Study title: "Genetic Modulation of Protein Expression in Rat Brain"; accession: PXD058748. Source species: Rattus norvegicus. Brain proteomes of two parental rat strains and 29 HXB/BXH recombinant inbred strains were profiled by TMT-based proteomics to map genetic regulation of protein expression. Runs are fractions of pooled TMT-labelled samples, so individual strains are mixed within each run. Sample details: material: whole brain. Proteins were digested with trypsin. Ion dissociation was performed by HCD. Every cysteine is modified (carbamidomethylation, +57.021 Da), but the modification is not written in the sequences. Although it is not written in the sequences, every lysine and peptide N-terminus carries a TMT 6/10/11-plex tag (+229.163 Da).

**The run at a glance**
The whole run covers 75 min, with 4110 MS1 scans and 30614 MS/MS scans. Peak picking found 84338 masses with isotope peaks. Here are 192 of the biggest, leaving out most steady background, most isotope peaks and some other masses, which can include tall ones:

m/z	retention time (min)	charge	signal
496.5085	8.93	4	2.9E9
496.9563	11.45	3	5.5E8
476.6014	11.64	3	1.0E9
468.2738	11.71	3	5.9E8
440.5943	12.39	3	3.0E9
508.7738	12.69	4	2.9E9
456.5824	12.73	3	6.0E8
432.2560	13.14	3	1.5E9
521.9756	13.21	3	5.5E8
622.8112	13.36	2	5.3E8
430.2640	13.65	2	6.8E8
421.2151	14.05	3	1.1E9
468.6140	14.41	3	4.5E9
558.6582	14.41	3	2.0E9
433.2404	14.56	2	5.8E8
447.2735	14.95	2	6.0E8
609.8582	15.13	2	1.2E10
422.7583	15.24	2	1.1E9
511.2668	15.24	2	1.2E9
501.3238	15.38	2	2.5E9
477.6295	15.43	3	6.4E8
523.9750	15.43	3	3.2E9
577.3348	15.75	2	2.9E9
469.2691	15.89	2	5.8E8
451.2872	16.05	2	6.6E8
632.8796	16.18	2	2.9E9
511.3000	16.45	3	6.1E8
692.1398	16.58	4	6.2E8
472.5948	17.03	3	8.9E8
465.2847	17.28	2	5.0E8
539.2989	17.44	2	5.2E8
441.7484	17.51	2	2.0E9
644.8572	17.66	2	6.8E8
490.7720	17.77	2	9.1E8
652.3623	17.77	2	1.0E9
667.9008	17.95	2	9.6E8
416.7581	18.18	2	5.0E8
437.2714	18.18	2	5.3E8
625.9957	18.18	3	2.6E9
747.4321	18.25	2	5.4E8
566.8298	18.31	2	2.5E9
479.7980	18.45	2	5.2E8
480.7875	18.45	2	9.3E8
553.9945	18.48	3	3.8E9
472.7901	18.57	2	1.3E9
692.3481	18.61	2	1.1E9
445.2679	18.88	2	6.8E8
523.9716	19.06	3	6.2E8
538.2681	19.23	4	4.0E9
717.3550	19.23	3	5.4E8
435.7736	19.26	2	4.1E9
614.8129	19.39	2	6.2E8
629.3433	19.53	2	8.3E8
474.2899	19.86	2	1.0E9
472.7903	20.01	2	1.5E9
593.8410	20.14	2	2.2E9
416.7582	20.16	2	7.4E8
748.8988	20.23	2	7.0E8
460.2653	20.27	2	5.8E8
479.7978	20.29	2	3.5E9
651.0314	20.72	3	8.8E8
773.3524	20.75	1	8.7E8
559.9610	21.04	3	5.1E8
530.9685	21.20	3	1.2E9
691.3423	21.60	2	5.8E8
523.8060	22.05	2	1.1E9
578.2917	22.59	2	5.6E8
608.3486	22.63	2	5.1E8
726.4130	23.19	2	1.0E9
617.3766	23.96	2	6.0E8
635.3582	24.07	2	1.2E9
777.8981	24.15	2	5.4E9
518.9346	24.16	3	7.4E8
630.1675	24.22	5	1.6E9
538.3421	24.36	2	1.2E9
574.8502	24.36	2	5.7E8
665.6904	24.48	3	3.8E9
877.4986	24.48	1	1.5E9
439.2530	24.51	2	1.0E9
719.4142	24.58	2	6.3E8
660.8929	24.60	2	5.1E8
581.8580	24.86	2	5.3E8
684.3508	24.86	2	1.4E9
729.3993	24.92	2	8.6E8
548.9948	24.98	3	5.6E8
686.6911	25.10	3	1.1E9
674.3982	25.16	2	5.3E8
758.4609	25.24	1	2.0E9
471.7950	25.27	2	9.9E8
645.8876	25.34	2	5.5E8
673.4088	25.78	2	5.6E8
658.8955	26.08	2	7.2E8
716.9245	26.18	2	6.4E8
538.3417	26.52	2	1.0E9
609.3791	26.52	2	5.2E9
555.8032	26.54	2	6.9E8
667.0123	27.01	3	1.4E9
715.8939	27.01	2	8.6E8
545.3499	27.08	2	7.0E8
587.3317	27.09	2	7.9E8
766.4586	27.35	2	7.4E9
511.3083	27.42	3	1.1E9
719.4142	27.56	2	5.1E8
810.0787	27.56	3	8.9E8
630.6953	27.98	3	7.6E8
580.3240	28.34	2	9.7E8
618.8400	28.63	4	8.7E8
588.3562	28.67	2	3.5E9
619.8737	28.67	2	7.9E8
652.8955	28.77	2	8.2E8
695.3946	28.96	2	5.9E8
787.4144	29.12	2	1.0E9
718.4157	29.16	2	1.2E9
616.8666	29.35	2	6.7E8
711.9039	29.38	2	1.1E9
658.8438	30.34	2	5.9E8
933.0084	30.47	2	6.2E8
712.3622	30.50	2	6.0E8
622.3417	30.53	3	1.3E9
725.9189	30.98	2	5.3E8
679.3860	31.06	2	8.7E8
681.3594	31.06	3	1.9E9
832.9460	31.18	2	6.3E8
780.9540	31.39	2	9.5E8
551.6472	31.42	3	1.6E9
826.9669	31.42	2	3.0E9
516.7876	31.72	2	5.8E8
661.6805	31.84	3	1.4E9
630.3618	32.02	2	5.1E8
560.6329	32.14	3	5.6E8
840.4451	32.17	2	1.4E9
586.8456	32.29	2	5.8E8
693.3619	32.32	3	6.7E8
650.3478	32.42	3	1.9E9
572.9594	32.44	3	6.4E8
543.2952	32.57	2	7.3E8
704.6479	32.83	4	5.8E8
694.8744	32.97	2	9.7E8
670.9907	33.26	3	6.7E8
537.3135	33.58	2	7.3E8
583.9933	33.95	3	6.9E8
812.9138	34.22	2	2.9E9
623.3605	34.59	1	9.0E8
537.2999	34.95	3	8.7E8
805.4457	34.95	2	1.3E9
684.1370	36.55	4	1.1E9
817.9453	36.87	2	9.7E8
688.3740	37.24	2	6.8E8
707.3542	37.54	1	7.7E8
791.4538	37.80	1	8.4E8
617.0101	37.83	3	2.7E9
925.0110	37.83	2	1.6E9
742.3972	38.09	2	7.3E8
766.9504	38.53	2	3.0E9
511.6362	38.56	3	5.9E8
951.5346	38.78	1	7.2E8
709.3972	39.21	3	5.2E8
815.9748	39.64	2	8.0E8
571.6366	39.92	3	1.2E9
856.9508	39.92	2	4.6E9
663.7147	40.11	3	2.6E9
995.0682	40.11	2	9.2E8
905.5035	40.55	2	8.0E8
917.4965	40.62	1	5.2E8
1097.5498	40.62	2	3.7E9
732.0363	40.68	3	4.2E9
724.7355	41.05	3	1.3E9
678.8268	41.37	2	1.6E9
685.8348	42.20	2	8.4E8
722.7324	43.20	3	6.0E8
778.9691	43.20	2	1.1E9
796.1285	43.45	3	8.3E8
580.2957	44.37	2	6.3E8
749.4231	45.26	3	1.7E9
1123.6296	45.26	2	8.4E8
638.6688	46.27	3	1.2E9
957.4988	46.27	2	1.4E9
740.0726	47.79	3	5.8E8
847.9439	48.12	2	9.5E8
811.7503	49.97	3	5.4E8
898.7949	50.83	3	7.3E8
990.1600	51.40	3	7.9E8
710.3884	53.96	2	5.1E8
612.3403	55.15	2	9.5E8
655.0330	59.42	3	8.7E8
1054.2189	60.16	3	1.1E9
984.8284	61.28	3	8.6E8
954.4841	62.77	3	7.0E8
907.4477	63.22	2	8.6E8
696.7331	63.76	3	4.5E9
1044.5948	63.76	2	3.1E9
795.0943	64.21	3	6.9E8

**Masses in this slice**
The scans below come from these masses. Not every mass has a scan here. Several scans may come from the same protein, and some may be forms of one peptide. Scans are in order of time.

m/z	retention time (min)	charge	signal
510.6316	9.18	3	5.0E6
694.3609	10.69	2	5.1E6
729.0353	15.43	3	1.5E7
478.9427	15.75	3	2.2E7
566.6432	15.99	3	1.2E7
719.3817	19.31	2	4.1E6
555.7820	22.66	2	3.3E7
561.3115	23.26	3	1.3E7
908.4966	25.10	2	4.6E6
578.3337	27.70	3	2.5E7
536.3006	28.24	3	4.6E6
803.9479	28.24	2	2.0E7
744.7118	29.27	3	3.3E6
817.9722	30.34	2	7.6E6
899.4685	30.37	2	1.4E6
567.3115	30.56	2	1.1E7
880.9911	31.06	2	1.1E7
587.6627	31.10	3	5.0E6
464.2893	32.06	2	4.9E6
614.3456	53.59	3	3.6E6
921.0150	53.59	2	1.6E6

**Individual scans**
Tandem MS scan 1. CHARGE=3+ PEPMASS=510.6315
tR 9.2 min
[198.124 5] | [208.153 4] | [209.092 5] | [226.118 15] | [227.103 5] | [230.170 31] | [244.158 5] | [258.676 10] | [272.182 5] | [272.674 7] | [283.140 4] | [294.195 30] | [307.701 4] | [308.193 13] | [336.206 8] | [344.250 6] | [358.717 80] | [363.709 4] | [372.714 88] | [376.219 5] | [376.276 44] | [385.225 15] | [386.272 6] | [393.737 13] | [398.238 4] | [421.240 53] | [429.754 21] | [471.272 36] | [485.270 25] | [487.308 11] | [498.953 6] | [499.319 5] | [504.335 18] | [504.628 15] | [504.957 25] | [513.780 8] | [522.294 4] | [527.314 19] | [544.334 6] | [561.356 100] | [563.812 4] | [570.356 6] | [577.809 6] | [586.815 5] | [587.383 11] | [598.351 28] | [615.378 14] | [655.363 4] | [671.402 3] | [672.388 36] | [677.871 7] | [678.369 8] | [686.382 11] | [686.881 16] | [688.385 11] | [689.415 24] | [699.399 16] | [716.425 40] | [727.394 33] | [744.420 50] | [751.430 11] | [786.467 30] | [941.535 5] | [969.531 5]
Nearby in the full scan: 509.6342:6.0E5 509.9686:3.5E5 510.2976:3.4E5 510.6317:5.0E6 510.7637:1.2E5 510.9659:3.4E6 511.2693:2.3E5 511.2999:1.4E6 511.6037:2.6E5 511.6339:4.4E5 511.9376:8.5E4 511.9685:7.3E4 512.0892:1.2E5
First choice: RGTAEPQGQK
Posterior probability: 99%
Not ruled out: none
Peak assignments: [(198.124, "int PQ-CO"), (209.092, "int EP-H2O"), (226.118, "int PQ"), (227.103, "int EP"), (230.170, "intact tag"), (244.158, "y2-NH3^2+"), (272.674, "b3^2+"), (283.140, "int PQG"), (308.193, "b4^2+"), (363.709, "b5-H2O^2+"), (372.714, "b5^2+"), (376.276, "y1"), (385.225, "y5-NH3^2+"), (386.272, "b1"), (393.737, "y5^2+"), (421.240, "b6^2+"), (485.270, "b7^2+"), (487.308, "y2-NH3"), (504.335, "y2"), (504.628, "prec-H2O^3+"), (504.957, "prec-NH3^3+"), (513.780, "b8^2+"), (527.314, "b3-NH3"), (561.356, "y3"), (563.812, "y9-H2O^2+"), (577.809, "b9^2+"), (587.383, "a4"), (598.351, "b4-NH3"), (615.378, "b4"), (671.402, "y4-H2O"), (672.388, "y4-NH3"), (689.415, "y4"), (716.425, "a5"), (727.394, "b5-NH3"), (744.420, "b5"), (786.467, "y5"), (941.535, "a7"), (969.531, "b7")]

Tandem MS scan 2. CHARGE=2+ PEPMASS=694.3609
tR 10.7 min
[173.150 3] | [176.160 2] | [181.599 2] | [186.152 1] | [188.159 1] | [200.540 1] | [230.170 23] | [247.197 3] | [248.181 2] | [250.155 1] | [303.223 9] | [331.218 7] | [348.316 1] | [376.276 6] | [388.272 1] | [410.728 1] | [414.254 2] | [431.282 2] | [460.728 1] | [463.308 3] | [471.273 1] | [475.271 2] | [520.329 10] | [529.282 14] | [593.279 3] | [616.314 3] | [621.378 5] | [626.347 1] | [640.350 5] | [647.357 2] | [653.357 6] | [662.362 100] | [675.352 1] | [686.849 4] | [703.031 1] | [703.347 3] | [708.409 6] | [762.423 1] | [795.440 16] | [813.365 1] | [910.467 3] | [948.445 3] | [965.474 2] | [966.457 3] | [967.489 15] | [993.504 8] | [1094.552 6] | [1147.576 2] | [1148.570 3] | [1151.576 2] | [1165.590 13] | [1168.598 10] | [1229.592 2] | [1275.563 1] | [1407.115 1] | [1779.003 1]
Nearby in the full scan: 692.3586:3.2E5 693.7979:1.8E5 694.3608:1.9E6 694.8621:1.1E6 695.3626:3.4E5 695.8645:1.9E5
First choice: TM[+15.9949]DSSTGSK
Posterior probability: 99%
Not ruled out: none
Peak assignments: [(230.170, "intact tag"), (303.223, "a1"), (331.218, "b1"), (376.276, "y1"), (414.254, "b2-CH4SO"), (463.308, "y2"), (520.329, "y3"), (529.282, "b3-CH4SO"), (593.279, "b3"), (616.314, "b4-CH4SO"), (621.378, "y4"), (662.362, "prec-CH4SO^2+"), (703.347, "b5-CH4SO"), (708.409, "y5"), (795.440, "y6"), (910.467, "y7"), (948.445, "b8-CH4SO"), (993.504, "y8-CH4SO")]

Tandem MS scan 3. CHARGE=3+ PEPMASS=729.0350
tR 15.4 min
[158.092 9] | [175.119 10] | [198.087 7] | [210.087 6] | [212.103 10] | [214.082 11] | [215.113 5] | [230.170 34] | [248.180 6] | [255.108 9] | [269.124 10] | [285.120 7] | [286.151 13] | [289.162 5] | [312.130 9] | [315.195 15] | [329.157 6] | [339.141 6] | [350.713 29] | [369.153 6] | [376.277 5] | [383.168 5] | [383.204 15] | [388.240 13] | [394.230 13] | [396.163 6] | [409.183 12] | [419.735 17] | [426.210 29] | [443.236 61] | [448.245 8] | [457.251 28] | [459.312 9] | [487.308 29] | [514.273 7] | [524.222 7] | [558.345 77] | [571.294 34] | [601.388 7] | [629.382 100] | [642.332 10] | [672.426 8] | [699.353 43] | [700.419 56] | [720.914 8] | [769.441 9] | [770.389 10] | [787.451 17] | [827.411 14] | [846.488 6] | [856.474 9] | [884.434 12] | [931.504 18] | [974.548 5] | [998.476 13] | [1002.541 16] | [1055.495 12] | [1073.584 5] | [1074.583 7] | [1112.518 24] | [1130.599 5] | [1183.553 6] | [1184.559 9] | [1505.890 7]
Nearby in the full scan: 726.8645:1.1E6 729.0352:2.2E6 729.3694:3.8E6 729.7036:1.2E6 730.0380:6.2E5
First choice: GTVAAASSGAAGGGGGGAGAGAPGGGR
Posterior probability: 99%
Not ruled out: none
Peak assignments: [(158.092, "y1-NH3"), (175.119, "y1"), (212.103, "int PGG"), (215.113, "y2-NH3"), (230.170, "intact tag"), (269.124, "int PGGG"), (286.151, "y7^2+"), (289.162, "y3"), (329.157, "y4-NH3"), (388.240, "b2"), (426.210, "y5-NH3"), (443.236, "y5"), (459.312, "a3"), (487.308, "b3"), (514.273, "y6"), (558.345, "b4"), (571.294, "y7"), (601.388, "a5"), (629.382, "b5"), (642.332, "y8"), (672.426, "a6"), (699.353, "y9"), (700.419, "b6"), (769.441, "b7-H2O"), (770.389, "y10"), (787.451, "b7"), (827.411, "y11"), (856.474, "b8-H2O"), (884.434, "y12"), (931.504, "b9"), (974.548, "a10"), (998.476, "y14"), (1002.541, "b10"), (1055.495, "y15"), (1073.584, "b11"), (1112.518, "y16"), (1130.599, "b12"), (1183.553, "y17")]

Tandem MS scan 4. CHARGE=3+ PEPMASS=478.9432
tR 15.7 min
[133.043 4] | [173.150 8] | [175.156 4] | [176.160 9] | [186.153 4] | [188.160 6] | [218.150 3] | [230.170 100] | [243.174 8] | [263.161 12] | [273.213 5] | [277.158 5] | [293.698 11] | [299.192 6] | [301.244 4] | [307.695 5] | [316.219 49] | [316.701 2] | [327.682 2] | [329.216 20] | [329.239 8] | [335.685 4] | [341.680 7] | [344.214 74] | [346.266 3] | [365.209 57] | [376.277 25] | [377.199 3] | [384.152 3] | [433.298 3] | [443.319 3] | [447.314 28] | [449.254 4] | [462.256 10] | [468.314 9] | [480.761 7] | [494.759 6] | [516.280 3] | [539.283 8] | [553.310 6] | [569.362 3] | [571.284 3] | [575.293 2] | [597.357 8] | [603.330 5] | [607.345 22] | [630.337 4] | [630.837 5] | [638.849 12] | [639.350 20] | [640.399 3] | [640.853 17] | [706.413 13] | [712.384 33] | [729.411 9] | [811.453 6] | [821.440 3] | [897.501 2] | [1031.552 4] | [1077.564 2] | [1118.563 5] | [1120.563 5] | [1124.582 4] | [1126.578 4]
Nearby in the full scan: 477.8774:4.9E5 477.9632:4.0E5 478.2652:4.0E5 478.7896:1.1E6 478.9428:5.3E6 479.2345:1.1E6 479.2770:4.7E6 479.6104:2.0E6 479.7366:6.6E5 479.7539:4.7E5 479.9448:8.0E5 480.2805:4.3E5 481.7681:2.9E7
First choice: VREDVCAK
Posterior probability: 99%
Not ruled out: none
Peak assignments: [(133.043, "imm(C(cam))"), (230.170, "intact tag"), (243.174, "b2^2+"), (301.244, "a1"), (307.695, "b3^2+"), (329.239, "b1"), (365.209, "b4^2+"), (376.277, "y1"), (447.314, "y2"), (468.314, "b2-NH3"), (494.759, "b6^2+"), (597.357, "b3-NH3"), (607.345, "y3"), (706.413, "y4"), (712.384, "b4-NH3"), (729.411, "b4"), (811.453, "b5-NH3"), (821.440, "y5")]

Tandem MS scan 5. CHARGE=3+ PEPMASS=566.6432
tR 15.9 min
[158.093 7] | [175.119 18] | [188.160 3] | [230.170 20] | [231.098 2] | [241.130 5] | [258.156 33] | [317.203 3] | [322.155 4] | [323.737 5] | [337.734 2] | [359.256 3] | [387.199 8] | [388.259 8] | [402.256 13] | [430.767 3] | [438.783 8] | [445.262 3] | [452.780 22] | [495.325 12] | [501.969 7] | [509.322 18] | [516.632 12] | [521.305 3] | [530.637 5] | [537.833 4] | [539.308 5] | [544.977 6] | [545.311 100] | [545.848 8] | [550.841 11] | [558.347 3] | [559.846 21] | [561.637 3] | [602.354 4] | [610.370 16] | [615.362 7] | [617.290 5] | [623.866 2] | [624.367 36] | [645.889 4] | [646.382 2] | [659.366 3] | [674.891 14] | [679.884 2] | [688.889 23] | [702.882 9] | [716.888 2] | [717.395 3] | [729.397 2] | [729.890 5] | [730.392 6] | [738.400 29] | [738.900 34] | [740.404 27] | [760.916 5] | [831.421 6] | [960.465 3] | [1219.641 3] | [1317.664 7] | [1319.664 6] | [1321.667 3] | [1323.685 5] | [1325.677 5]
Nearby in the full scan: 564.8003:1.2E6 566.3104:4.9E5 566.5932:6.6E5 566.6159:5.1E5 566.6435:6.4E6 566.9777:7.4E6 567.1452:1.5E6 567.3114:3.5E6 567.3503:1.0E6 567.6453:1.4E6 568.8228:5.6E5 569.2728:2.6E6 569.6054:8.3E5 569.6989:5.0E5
First choice: SKETLTEEM[+15.9949]R
Posterior probability: 99%
Not ruled out: none
Peak assignments: [(158.093, "y1-NH3"), (175.119, "y1"), (230.170, "intact tag"), (258.156, "y2-CH4SO"), (317.203, "b1"), (322.155, "y2"), (337.734, "b2^2+"), (387.199, "y3-CH4SO"), (402.256, "b3^2+"), (452.780, "b4^2+"), (509.322, "b5^2+"), (545.311, "prec-CH4SO^3+"), (550.841, "b6-H2O^2+"), (559.846, "b6^2+"), (615.362, "b7-H2O^2+"), (617.290, "y5-CH4SO"), (624.367, "b7^2+"), (679.884, "b8-H2O^2+"), (688.889, "b8^2+"), (831.421, "y7-CH4SO"), (960.465, "y8-CH4SO")]

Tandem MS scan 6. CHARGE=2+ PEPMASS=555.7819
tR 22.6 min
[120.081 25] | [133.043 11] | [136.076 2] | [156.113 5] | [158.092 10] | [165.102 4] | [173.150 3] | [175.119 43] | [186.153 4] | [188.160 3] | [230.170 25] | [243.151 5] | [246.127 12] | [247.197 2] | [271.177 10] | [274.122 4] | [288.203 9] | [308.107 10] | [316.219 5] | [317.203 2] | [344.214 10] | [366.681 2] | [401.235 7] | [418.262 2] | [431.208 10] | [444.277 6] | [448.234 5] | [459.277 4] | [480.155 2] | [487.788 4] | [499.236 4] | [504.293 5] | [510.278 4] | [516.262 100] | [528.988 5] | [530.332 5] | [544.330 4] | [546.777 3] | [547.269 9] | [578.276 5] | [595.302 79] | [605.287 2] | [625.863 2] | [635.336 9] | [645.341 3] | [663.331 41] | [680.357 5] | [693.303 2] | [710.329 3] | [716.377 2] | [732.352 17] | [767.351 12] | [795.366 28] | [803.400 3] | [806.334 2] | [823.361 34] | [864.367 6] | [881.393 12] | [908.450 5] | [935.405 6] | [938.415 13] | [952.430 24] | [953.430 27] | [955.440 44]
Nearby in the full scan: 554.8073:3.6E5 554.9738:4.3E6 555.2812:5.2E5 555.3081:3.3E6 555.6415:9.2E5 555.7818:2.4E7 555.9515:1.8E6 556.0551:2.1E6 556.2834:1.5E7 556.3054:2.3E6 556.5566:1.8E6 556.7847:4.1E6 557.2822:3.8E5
First choice: NGDFCIR
Posterior probability: 99%
Not ruled out: none
Peak assignments: [(120.081, "imm(F)"), (133.043, "imm(C(cam))"), (158.092, "y1-NH3"), (175.119, "y1"), (230.170, "intact tag"), (246.127, "int CI-CO"), (271.177, "y2-NH3"), (274.122, "int CI"), (288.203, "y2"), (308.107, "int FC"), (316.219, "a1"), (344.214, "b1"), (401.235, "b2"), (431.208, "y3-NH3"), (448.234, "y3"), (480.155, "int GDFC"), (499.236, "b3-NH3"), (516.262, "b3"), (546.777, "prec-H2O^2+"), (547.269, "prec-NH3^2+"), (578.276, "y4-NH3"), (595.302, "y4"), (635.336, "a4"), (663.331, "b4"), (693.303, "y5-NH3"), (710.329, "y5"), (767.351, "y6"), (795.366, "a5"), (806.334, "b5-NH3"), (823.361, "b5")]

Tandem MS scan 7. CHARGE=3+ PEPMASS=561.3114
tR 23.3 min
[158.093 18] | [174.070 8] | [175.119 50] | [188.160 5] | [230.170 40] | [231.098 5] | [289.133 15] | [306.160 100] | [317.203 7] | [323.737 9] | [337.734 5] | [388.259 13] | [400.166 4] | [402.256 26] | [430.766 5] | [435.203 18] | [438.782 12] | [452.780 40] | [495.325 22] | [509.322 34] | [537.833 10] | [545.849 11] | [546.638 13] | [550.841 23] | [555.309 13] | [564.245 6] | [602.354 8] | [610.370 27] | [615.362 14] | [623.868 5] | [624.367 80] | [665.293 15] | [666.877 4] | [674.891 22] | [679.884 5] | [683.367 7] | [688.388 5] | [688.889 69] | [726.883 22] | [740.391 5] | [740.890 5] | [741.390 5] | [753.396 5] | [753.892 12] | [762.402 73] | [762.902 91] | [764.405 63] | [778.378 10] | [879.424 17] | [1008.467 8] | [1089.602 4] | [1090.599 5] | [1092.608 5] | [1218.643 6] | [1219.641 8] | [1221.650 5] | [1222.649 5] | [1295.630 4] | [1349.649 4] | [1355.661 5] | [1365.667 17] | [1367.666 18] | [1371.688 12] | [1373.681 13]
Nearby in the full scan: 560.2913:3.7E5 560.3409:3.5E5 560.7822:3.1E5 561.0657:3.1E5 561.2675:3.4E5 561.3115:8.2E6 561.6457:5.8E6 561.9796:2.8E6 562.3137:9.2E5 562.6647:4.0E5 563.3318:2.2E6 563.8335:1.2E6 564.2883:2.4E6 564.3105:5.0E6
Relative to scan 5, the neutral mass is about 16.00 Da lighter. Shared peaks include that scan's b1, b2^2+, b3^2+, b4^2+, b5^2+, b7^2+, b8^2+ and y1. Shifted by that mass: that scan's y2 to 306.160.
First choice: SKETLTEEMR
Posterior probability: 99%
Not ruled out: none
Peak assignments: [(158.093, "y1-NH3"), (175.119, "y1"), (230.170, "intact tag"), (231.098, "int ET"), (289.133, "y2-NH3"), (306.160, "y2"), (317.203, "b1"), (337.734, "b2^2+"), (402.256, "b3^2+"), (435.203, "y3"), (452.780, "b4^2+"), (509.322, "b5^2+"), (550.841, "b6-H2O^2+"), (555.309, "prec-H2O^3+"), (564.245, "y4"), (615.362, "b7-H2O^2+"), (624.367, "b7^2+"), (665.293, "y5"), (679.884, "b8-H2O^2+"), (683.367, "y9^2+"), (688.889, "b8^2+"), (778.378, "y6"), (879.424, "y7"), (1008.467, "y8")]

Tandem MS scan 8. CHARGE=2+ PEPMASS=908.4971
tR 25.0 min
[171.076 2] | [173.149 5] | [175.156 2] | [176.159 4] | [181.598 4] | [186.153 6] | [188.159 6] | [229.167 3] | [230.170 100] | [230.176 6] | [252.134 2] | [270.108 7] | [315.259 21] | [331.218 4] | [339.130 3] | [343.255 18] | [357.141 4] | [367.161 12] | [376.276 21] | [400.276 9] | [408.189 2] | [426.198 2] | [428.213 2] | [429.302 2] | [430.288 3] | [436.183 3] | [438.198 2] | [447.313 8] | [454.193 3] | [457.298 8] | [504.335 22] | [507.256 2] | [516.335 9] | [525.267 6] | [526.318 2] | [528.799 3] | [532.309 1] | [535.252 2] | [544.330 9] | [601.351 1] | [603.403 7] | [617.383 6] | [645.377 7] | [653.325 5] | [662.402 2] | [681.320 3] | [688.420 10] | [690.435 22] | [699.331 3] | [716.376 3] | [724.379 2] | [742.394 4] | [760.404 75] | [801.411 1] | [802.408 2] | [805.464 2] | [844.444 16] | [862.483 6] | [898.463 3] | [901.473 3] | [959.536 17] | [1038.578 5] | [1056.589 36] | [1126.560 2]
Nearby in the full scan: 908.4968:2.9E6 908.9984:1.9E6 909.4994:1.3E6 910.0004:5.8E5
First choice: IGGSTDPPGDSVGAK
Posterior probability: 99%
Not ruled out: none
Peak assignments: [(230.170, "intact tag"), (252.134, "int PPG"), (270.108, "int PGD"), (315.259, "a1"), (343.255, "b1"), (357.141, "int PGDS"), (367.161, "int DPPG"), (376.276, "y1"), (400.276, "b2"), (429.302, "a3"), (430.288, "y2-NH3"), (447.313, "y2"), (454.193, "int PPGDS"), (457.298, "b3"), (504.335, "y3"), (516.335, "a4"), (526.318, "b4-H2O"), (528.799, "y9^2+"), (544.330, "b4"), (603.403, "y4"), (617.383, "a5"), (645.377, "b5"), (690.435, "y5"), (742.394, "b6-H2O"), (760.404, "b6"), (805.464, "y6"), (862.483, "y7"), (959.536, "y8"), (1038.578, "y9-H2O"), (1056.589, "y9"), (1126.560, "b10")]

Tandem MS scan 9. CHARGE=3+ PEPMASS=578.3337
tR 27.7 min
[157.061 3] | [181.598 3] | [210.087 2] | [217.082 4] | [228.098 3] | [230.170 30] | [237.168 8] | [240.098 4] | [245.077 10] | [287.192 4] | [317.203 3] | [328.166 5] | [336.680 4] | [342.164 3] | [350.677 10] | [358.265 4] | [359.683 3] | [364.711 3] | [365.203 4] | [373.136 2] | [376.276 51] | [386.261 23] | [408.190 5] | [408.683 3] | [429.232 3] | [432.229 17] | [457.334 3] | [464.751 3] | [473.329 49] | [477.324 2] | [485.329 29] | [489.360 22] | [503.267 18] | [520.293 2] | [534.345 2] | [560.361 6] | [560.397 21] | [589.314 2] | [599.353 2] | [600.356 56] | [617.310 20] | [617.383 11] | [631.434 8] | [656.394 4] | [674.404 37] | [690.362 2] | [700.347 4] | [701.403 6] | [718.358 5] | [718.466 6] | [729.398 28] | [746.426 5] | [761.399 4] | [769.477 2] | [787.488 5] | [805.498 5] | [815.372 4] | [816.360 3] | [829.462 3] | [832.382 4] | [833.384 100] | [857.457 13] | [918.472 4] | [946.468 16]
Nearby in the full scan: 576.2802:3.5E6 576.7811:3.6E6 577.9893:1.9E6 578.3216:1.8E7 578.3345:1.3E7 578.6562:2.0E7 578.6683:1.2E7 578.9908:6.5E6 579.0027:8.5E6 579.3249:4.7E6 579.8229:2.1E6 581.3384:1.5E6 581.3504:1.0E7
First choice: GVVDEQASSAALK
Posterior probability: 99%
Not ruled out: none
Peak assignments: [(230.170, "intact tag"), (287.192, "b1"), (358.265, "a2"), (373.136, "int DEQ"), (376.276, "y1"), (386.261, "b2"), (457.334, "a3"), (485.329, "b3"), (489.360, "y2"), (560.397, "y3"), (600.356, "b4"), (631.434, "y4"), (701.403, "a5"), (718.466, "y5"), (729.398, "b5"), (787.488, "y6-H2O"), (805.498, "y6"), (829.462, "a6"), (857.457, "b6")]

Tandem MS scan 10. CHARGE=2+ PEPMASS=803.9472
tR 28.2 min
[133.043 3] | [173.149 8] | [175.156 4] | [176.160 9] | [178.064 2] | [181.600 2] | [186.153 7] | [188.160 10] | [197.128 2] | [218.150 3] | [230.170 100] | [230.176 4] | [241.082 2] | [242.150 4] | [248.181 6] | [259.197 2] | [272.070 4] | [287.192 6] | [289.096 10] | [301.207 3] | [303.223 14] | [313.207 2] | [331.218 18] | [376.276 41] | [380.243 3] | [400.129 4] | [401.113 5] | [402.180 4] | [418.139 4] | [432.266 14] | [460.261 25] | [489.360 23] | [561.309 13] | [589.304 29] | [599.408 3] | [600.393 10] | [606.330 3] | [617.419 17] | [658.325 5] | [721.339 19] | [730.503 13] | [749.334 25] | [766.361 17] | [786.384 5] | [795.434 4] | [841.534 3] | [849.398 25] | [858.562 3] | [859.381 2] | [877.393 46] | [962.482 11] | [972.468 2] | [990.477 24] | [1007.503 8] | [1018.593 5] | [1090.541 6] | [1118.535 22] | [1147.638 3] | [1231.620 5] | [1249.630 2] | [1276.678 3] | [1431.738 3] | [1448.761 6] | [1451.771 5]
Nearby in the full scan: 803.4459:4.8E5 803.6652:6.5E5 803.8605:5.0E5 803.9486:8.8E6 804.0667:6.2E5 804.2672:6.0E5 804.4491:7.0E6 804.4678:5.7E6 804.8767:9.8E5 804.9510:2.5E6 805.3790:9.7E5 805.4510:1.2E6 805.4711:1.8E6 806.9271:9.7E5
First choice: TEECQLQLK
Posterior probability: 99%
Not ruled out: none
Peak assignments: [(133.043, "imm(C(cam))"), (230.170, "intact tag"), (242.150, "int QL"), (289.096, "int CQ"), (303.223, "a1"), (331.218, "b1"), (376.276, "y1"), (400.129, "int ECQ-H2O"), (402.180, "int CQL"), (418.139, "int ECQ"), (432.266, "a2"), (460.261, "b2"), (489.360, "y2"), (561.309, "a3"), (589.304, "b3"), (599.408, "y3-H2O"), (600.393, "y3-NH3"), (617.419, "y3"), (721.339, "a4"), (730.503, "y4"), (749.334, "b4"), (795.434, "prec-NH3^2+"), (841.534, "y5-NH3"), (849.398, "a5"), (858.562, "y5"), (859.381, "b5-H2O"), (877.393, "b5"), (962.482, "a6"), (972.468, "b6-H2O"), (990.477, "b6"), (1018.593, "y6"), (1090.541, "a7"), (1118.535, "b7"), (1147.638, "y7"), (1231.620, "b8"), (1276.678, "y8")]

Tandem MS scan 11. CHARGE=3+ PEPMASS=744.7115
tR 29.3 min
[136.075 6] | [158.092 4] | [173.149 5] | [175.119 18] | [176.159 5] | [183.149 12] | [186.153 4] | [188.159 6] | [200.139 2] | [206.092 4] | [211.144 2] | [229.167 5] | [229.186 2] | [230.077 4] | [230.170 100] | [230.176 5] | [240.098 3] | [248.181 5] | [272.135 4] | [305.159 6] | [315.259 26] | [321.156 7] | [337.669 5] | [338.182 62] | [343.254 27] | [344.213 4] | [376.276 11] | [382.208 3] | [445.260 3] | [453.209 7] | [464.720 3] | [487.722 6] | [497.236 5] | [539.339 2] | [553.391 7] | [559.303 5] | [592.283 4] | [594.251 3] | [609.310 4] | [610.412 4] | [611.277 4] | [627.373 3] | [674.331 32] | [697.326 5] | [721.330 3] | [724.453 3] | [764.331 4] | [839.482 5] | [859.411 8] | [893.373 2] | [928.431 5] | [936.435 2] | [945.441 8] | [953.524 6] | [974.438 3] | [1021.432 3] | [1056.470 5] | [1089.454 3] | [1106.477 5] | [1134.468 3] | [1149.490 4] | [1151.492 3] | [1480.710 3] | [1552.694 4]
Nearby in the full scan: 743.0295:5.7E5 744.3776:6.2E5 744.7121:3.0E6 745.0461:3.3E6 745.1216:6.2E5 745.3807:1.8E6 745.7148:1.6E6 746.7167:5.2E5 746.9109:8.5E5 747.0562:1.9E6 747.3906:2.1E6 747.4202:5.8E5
First choice: IPLGNDNIQQEGDRDYR
Posterior probability: 99%
Not ruled out: none
Peak assignments: [(136.075, "imm(Y)"), (158.092, "y1-NH3"), (175.119, "y1"), (183.149, "int PL-CO"), (211.144, "int PL"), (230.077, "int ND"), (230.170, "intact tag"), (272.135, "int DR"), (305.159, "y4^2+"), (315.259, "a1"), (321.156, "y2-NH3"), (338.182, "y2"), (343.254, "b1"), (382.208, "int PLGN"), (453.209, "y3"), (497.236, "int PLGND"), (553.391, "b3"), (592.283, "y4-NH3"), (609.310, "y4"), (610.412, "b4"), (611.277, "int PLGNDN"), (697.326, "y11^2+"), (724.453, "b5"), (764.331, "y6-NH3"), (839.482, "b6"), (893.373, "y7-NH3"), (936.435, "y16-H2O^2+"), (945.441, "y16^2+"), (953.524, "b7"), (1021.432, "y8-NH3"), (1149.490, "y9-NH3")]

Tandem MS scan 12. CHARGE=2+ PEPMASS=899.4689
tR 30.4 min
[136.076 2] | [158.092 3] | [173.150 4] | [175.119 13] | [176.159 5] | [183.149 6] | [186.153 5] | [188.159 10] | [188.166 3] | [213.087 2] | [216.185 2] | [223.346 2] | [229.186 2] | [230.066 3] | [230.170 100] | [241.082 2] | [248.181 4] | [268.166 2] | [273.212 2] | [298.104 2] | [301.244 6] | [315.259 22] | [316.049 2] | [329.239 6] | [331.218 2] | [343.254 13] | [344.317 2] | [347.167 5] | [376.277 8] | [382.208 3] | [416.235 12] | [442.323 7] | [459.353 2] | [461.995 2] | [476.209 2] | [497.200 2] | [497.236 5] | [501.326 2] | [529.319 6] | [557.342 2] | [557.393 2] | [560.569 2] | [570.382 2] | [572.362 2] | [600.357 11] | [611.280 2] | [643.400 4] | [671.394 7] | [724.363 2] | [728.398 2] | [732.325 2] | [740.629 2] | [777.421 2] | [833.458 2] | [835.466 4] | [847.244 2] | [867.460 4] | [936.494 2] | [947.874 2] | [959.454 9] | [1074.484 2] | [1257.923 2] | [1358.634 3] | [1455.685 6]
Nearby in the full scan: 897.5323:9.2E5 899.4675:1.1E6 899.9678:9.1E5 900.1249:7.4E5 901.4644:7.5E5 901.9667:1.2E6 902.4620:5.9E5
First choice: IPLGNDNIQQEGDR
Posterior probability: 99%
Not ruled out: none
Peak assignments: [(158.092, "y1-NH3"), (175.119, "y1"), (230.170, "intact tag"), (268.166, "int PLG"), (315.259, "a1"), (343.254, "b1"), (347.167, "y3"), (382.208, "int PLGN"), (476.209, "y4"), (497.236, "int PLGND"), (611.280, "int PLGNDN"), (732.325, "y6"), (936.494, "b7-NH3"), (959.454, "y8"), (1074.484, "y9"), (1358.634, "y12"), (1455.685, "y13")]

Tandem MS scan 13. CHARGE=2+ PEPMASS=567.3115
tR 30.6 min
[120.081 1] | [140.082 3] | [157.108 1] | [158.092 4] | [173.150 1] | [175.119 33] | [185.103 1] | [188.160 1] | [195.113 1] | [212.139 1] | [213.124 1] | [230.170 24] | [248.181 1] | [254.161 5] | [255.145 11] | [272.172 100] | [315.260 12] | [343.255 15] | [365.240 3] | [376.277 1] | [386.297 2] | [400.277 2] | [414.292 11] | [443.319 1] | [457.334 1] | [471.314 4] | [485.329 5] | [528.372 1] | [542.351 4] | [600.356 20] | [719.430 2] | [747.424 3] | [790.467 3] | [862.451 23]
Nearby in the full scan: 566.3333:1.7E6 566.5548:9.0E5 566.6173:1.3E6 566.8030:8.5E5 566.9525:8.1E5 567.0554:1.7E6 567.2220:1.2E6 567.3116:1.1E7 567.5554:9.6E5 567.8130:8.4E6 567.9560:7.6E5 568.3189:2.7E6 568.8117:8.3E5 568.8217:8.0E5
First choice: IAADFDPR
Posterior probability: 99%
Not ruled out: none
Peak assignments: [(120.081, "imm(F)"), (157.108, "y1-H2O"), (158.092, "y1-NH3"), (175.119, "y1"), (230.170, "intact tag"), (254.161, "y2-H2O"), (255.145, "y2-NH3"), (272.172, "y2"), (315.260, "a1"), (343.255, "b1"), (386.297, "a2"), (414.292, "b2"), (457.334, "a3"), (485.329, "b3"), (600.356, "b4"), (719.430, "a5"), (747.424, "b5"), (862.451, "b6")]

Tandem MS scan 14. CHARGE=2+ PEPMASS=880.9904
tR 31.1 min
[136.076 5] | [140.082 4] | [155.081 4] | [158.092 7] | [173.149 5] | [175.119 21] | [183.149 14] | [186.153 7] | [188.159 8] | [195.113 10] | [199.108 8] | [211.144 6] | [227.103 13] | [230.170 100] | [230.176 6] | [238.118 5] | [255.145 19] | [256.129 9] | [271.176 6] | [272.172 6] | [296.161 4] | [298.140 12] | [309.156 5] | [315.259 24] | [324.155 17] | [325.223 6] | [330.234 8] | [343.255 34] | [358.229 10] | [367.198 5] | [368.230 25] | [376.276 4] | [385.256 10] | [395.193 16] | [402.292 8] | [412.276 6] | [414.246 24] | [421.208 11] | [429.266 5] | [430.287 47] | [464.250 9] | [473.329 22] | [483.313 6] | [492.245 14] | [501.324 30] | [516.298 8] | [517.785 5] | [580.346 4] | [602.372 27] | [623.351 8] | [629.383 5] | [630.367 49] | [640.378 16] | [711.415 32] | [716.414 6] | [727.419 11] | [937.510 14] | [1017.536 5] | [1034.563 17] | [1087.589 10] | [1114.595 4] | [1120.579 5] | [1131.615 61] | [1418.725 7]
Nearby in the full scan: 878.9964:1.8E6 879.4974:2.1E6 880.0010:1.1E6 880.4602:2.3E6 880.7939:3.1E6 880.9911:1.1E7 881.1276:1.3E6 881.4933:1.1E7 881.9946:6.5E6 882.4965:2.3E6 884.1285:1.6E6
First choice: LSAEPPPEAPGTPLR
Posterior probability: 99%
Not ruled out: none
Peak assignments: [(155.081, "int PG"), (158.092, "y1-NH3"), (175.119, "y1"), (183.149, "int PL-CO"), (195.113, "int PP"), (199.108, "int TP"), (211.144, "int PL"), (227.103, "int EP"), (230.170, "intact tag"), (238.118, "int PGT-H2O"), (256.129, "int PGT"), (271.176, "y2-NH3"), (298.140, "int AEP"), (315.259, "a1"), (324.155, "int EPP"), (343.255, "b1"), (368.230, "y3-NH3"), (385.256, "y3"), (395.193, "int AEPP"), (402.292, "a2"), (412.276, "b2-H2O"), (421.208, "int EPPP"), (430.287, "b2"), (473.329, "a3"), (483.313, "b3-H2O"), (492.245, "int PPPEA"), (501.324, "b3"), (517.785, "y10^2+"), (602.372, "a4"), (623.351, "y6-NH3"), (630.367, "b4"), (640.378, "y6"), (711.415, "y7"), (727.419, "b5"), (937.510, "y9"), (1017.536, "y10-NH3"), (1034.563, "y10"), (1114.595, "y11-NH3"), (1131.615, "y11"), (1418.725, "y14")]

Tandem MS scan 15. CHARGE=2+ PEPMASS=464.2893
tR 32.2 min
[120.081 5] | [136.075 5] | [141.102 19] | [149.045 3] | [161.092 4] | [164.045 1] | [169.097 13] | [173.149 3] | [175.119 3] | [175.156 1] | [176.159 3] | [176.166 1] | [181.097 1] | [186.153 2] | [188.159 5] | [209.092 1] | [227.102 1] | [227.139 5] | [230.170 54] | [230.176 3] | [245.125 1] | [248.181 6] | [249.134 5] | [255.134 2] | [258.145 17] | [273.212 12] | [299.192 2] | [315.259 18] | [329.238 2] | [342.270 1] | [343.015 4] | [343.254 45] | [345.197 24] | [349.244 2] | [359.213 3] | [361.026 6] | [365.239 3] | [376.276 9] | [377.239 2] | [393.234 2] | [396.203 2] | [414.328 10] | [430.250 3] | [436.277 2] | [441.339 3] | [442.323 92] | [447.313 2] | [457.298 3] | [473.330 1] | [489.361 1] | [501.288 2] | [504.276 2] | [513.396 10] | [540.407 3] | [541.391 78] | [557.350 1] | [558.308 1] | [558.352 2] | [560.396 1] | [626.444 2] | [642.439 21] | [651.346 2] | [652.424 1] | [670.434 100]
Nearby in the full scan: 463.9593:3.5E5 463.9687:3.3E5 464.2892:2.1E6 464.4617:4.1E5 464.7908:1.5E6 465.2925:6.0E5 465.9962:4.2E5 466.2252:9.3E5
First choice: IVVEPAA
Posterior probability: 80%
Not ruled out: none of these, 20%
Peak assignments: [(141.102, "int PA-CO"), (161.092, "y2"), (169.097, "int PA"), (209.092, "int EP-H2O"), (227.102, "int EP"), (230.170, "intact tag"), (258.145, "y3"), (315.259, "a1"), (343.254, "b1"), (414.328, "a2"), (442.323, "b2"), (513.396, "a3"), (541.391, "b3"), (642.439, "a4"), (652.424, "b4-H2O"), (670.434, "b4")]

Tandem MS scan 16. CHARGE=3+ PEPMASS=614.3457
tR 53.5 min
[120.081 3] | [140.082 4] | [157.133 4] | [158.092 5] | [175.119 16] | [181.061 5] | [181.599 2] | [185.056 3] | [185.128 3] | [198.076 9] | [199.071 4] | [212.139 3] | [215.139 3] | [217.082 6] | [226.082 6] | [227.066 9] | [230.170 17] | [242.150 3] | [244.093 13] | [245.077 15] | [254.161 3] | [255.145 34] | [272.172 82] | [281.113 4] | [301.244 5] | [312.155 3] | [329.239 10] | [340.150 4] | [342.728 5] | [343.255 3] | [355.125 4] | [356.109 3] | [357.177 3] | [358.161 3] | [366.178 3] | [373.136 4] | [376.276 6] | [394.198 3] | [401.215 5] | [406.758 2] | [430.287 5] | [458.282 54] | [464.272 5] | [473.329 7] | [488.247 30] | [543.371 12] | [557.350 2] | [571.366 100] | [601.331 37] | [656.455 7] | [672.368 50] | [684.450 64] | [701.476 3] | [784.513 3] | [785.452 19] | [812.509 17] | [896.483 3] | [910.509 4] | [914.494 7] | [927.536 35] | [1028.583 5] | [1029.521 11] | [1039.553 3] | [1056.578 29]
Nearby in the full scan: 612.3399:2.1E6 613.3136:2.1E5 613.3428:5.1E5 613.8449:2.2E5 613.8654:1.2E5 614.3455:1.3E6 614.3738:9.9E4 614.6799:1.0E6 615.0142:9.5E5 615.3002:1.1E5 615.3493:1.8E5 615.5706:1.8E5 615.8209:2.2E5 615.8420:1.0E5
First choice: VELLQDELALSEPR
Posterior probability: 99%
Not ruled out: none
Peak assignments: [(157.133, "int LA-CO"), (158.092, "y1-NH3"), (175.119, "y1"), (185.128, "int LA"), (199.071, "int SE-H2O"), (217.082, "int SE"), (227.066, "int DE-H2O"), (230.170, "intact tag"), (242.150, "int LQ"), (244.093, "int QD"), (245.077, "int DE"), (254.161, "y2-H2O"), (255.145, "y2-NH3"), (272.172, "y2"), (301.244, "a1"), (329.239, "b1"), (340.150, "int DEL-H2O"), (355.125, "int QDE-H2O"), (357.177, "int LQD"), (358.161, "int DEL"), (373.136, "int QDE"), (401.215, "y3"), (430.287, "a2"), (458.282, "b2"), (488.247, "y4"), (543.371, "a3"), (571.366, "b3"), (601.331, "y5"), (656.455, "a4"), (672.368, "y6"), (684.450, "b4"), (784.513, "a5"), (785.452, "y7"), (812.509, "b5"), (896.483, "y8-H2O"), (910.509, "b6-NH3"), (914.494, "y8"), (927.536, "b6"), (1028.583, "a7"), (1029.521, "y9"), (1039.553, "b7-NH3"), (1056.578, "b7")]

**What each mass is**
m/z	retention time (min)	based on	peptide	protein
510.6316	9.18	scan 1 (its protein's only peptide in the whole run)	RGTAEPQGQK	Abhd16a (rests on one peptide)
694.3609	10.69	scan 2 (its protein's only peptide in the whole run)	TM[+15.9949]DSSTGSK	Dnaja3 (rests on one peptide)
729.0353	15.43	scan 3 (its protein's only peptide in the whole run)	GTVAAASSGAAGGGGGGAGAGAPGGGR	Ints3 (rests on one peptide)
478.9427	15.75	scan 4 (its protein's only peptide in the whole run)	VREDVCAK	Mtmr1 (rests on one peptide)
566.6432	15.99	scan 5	SKETLTEEM[+15.9949]R	Ppp1r21
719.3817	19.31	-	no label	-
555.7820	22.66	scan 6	NGDFCIR	Capn2
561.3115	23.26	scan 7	SKETLTEEMR	Ppp1r21
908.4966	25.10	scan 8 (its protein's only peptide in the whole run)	IGGSTDPPGDSVGAK	Clip3 (rests on one peptide)
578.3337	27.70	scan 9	GVVDEQASSAALK	Ppp1r21
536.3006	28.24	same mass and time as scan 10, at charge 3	TEECQLQLK	Ppp1r21
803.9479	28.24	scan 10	TEECQLQLK	Ppp1r21
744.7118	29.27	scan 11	IPLGNDNIQQEGDRDYR	Scaf8
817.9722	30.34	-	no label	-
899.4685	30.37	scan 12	IPLGNDNIQQEGDR	Scaf8
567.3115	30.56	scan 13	IAADFDPR	Islr2
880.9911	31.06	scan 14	LSAEPPPEAPGTPLR	Islr2
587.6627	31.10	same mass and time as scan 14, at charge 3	LSAEPPPEAPGTPLR	Islr2
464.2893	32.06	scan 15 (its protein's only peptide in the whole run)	IVVEPAA (uncertain)	Mettl22, if the peptide is right (rests on one peptide)
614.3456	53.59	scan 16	VELLQDELALSEPR	Ppp1r21
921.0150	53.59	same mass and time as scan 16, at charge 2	VELLQDELALSEPR	Ppp1r21

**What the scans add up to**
- Scans 5, 7, 9, 10 and 16: 4 peptides of Protein phosphatase 1 regulatory subunit 21 (Ppp1r21, F1LYZ8). These scans cover residues 30-42, 73-86, 197-205 and 709-718 of its 780 residues.
- Scans 11 and 12: 2 peptides of SR-related and CTD-associated factor 8 (Scaf8, Q63623). These scans cover residues 999-1015 of its 1268 residues.
- Scans 13 and 14: 2 peptides of Immunoglobulin superfamily containing leucine-rich repeat protein 2 (Islr2, M0R4G0). These scans cover residues 238-252 and 642-649 of its 746 residues.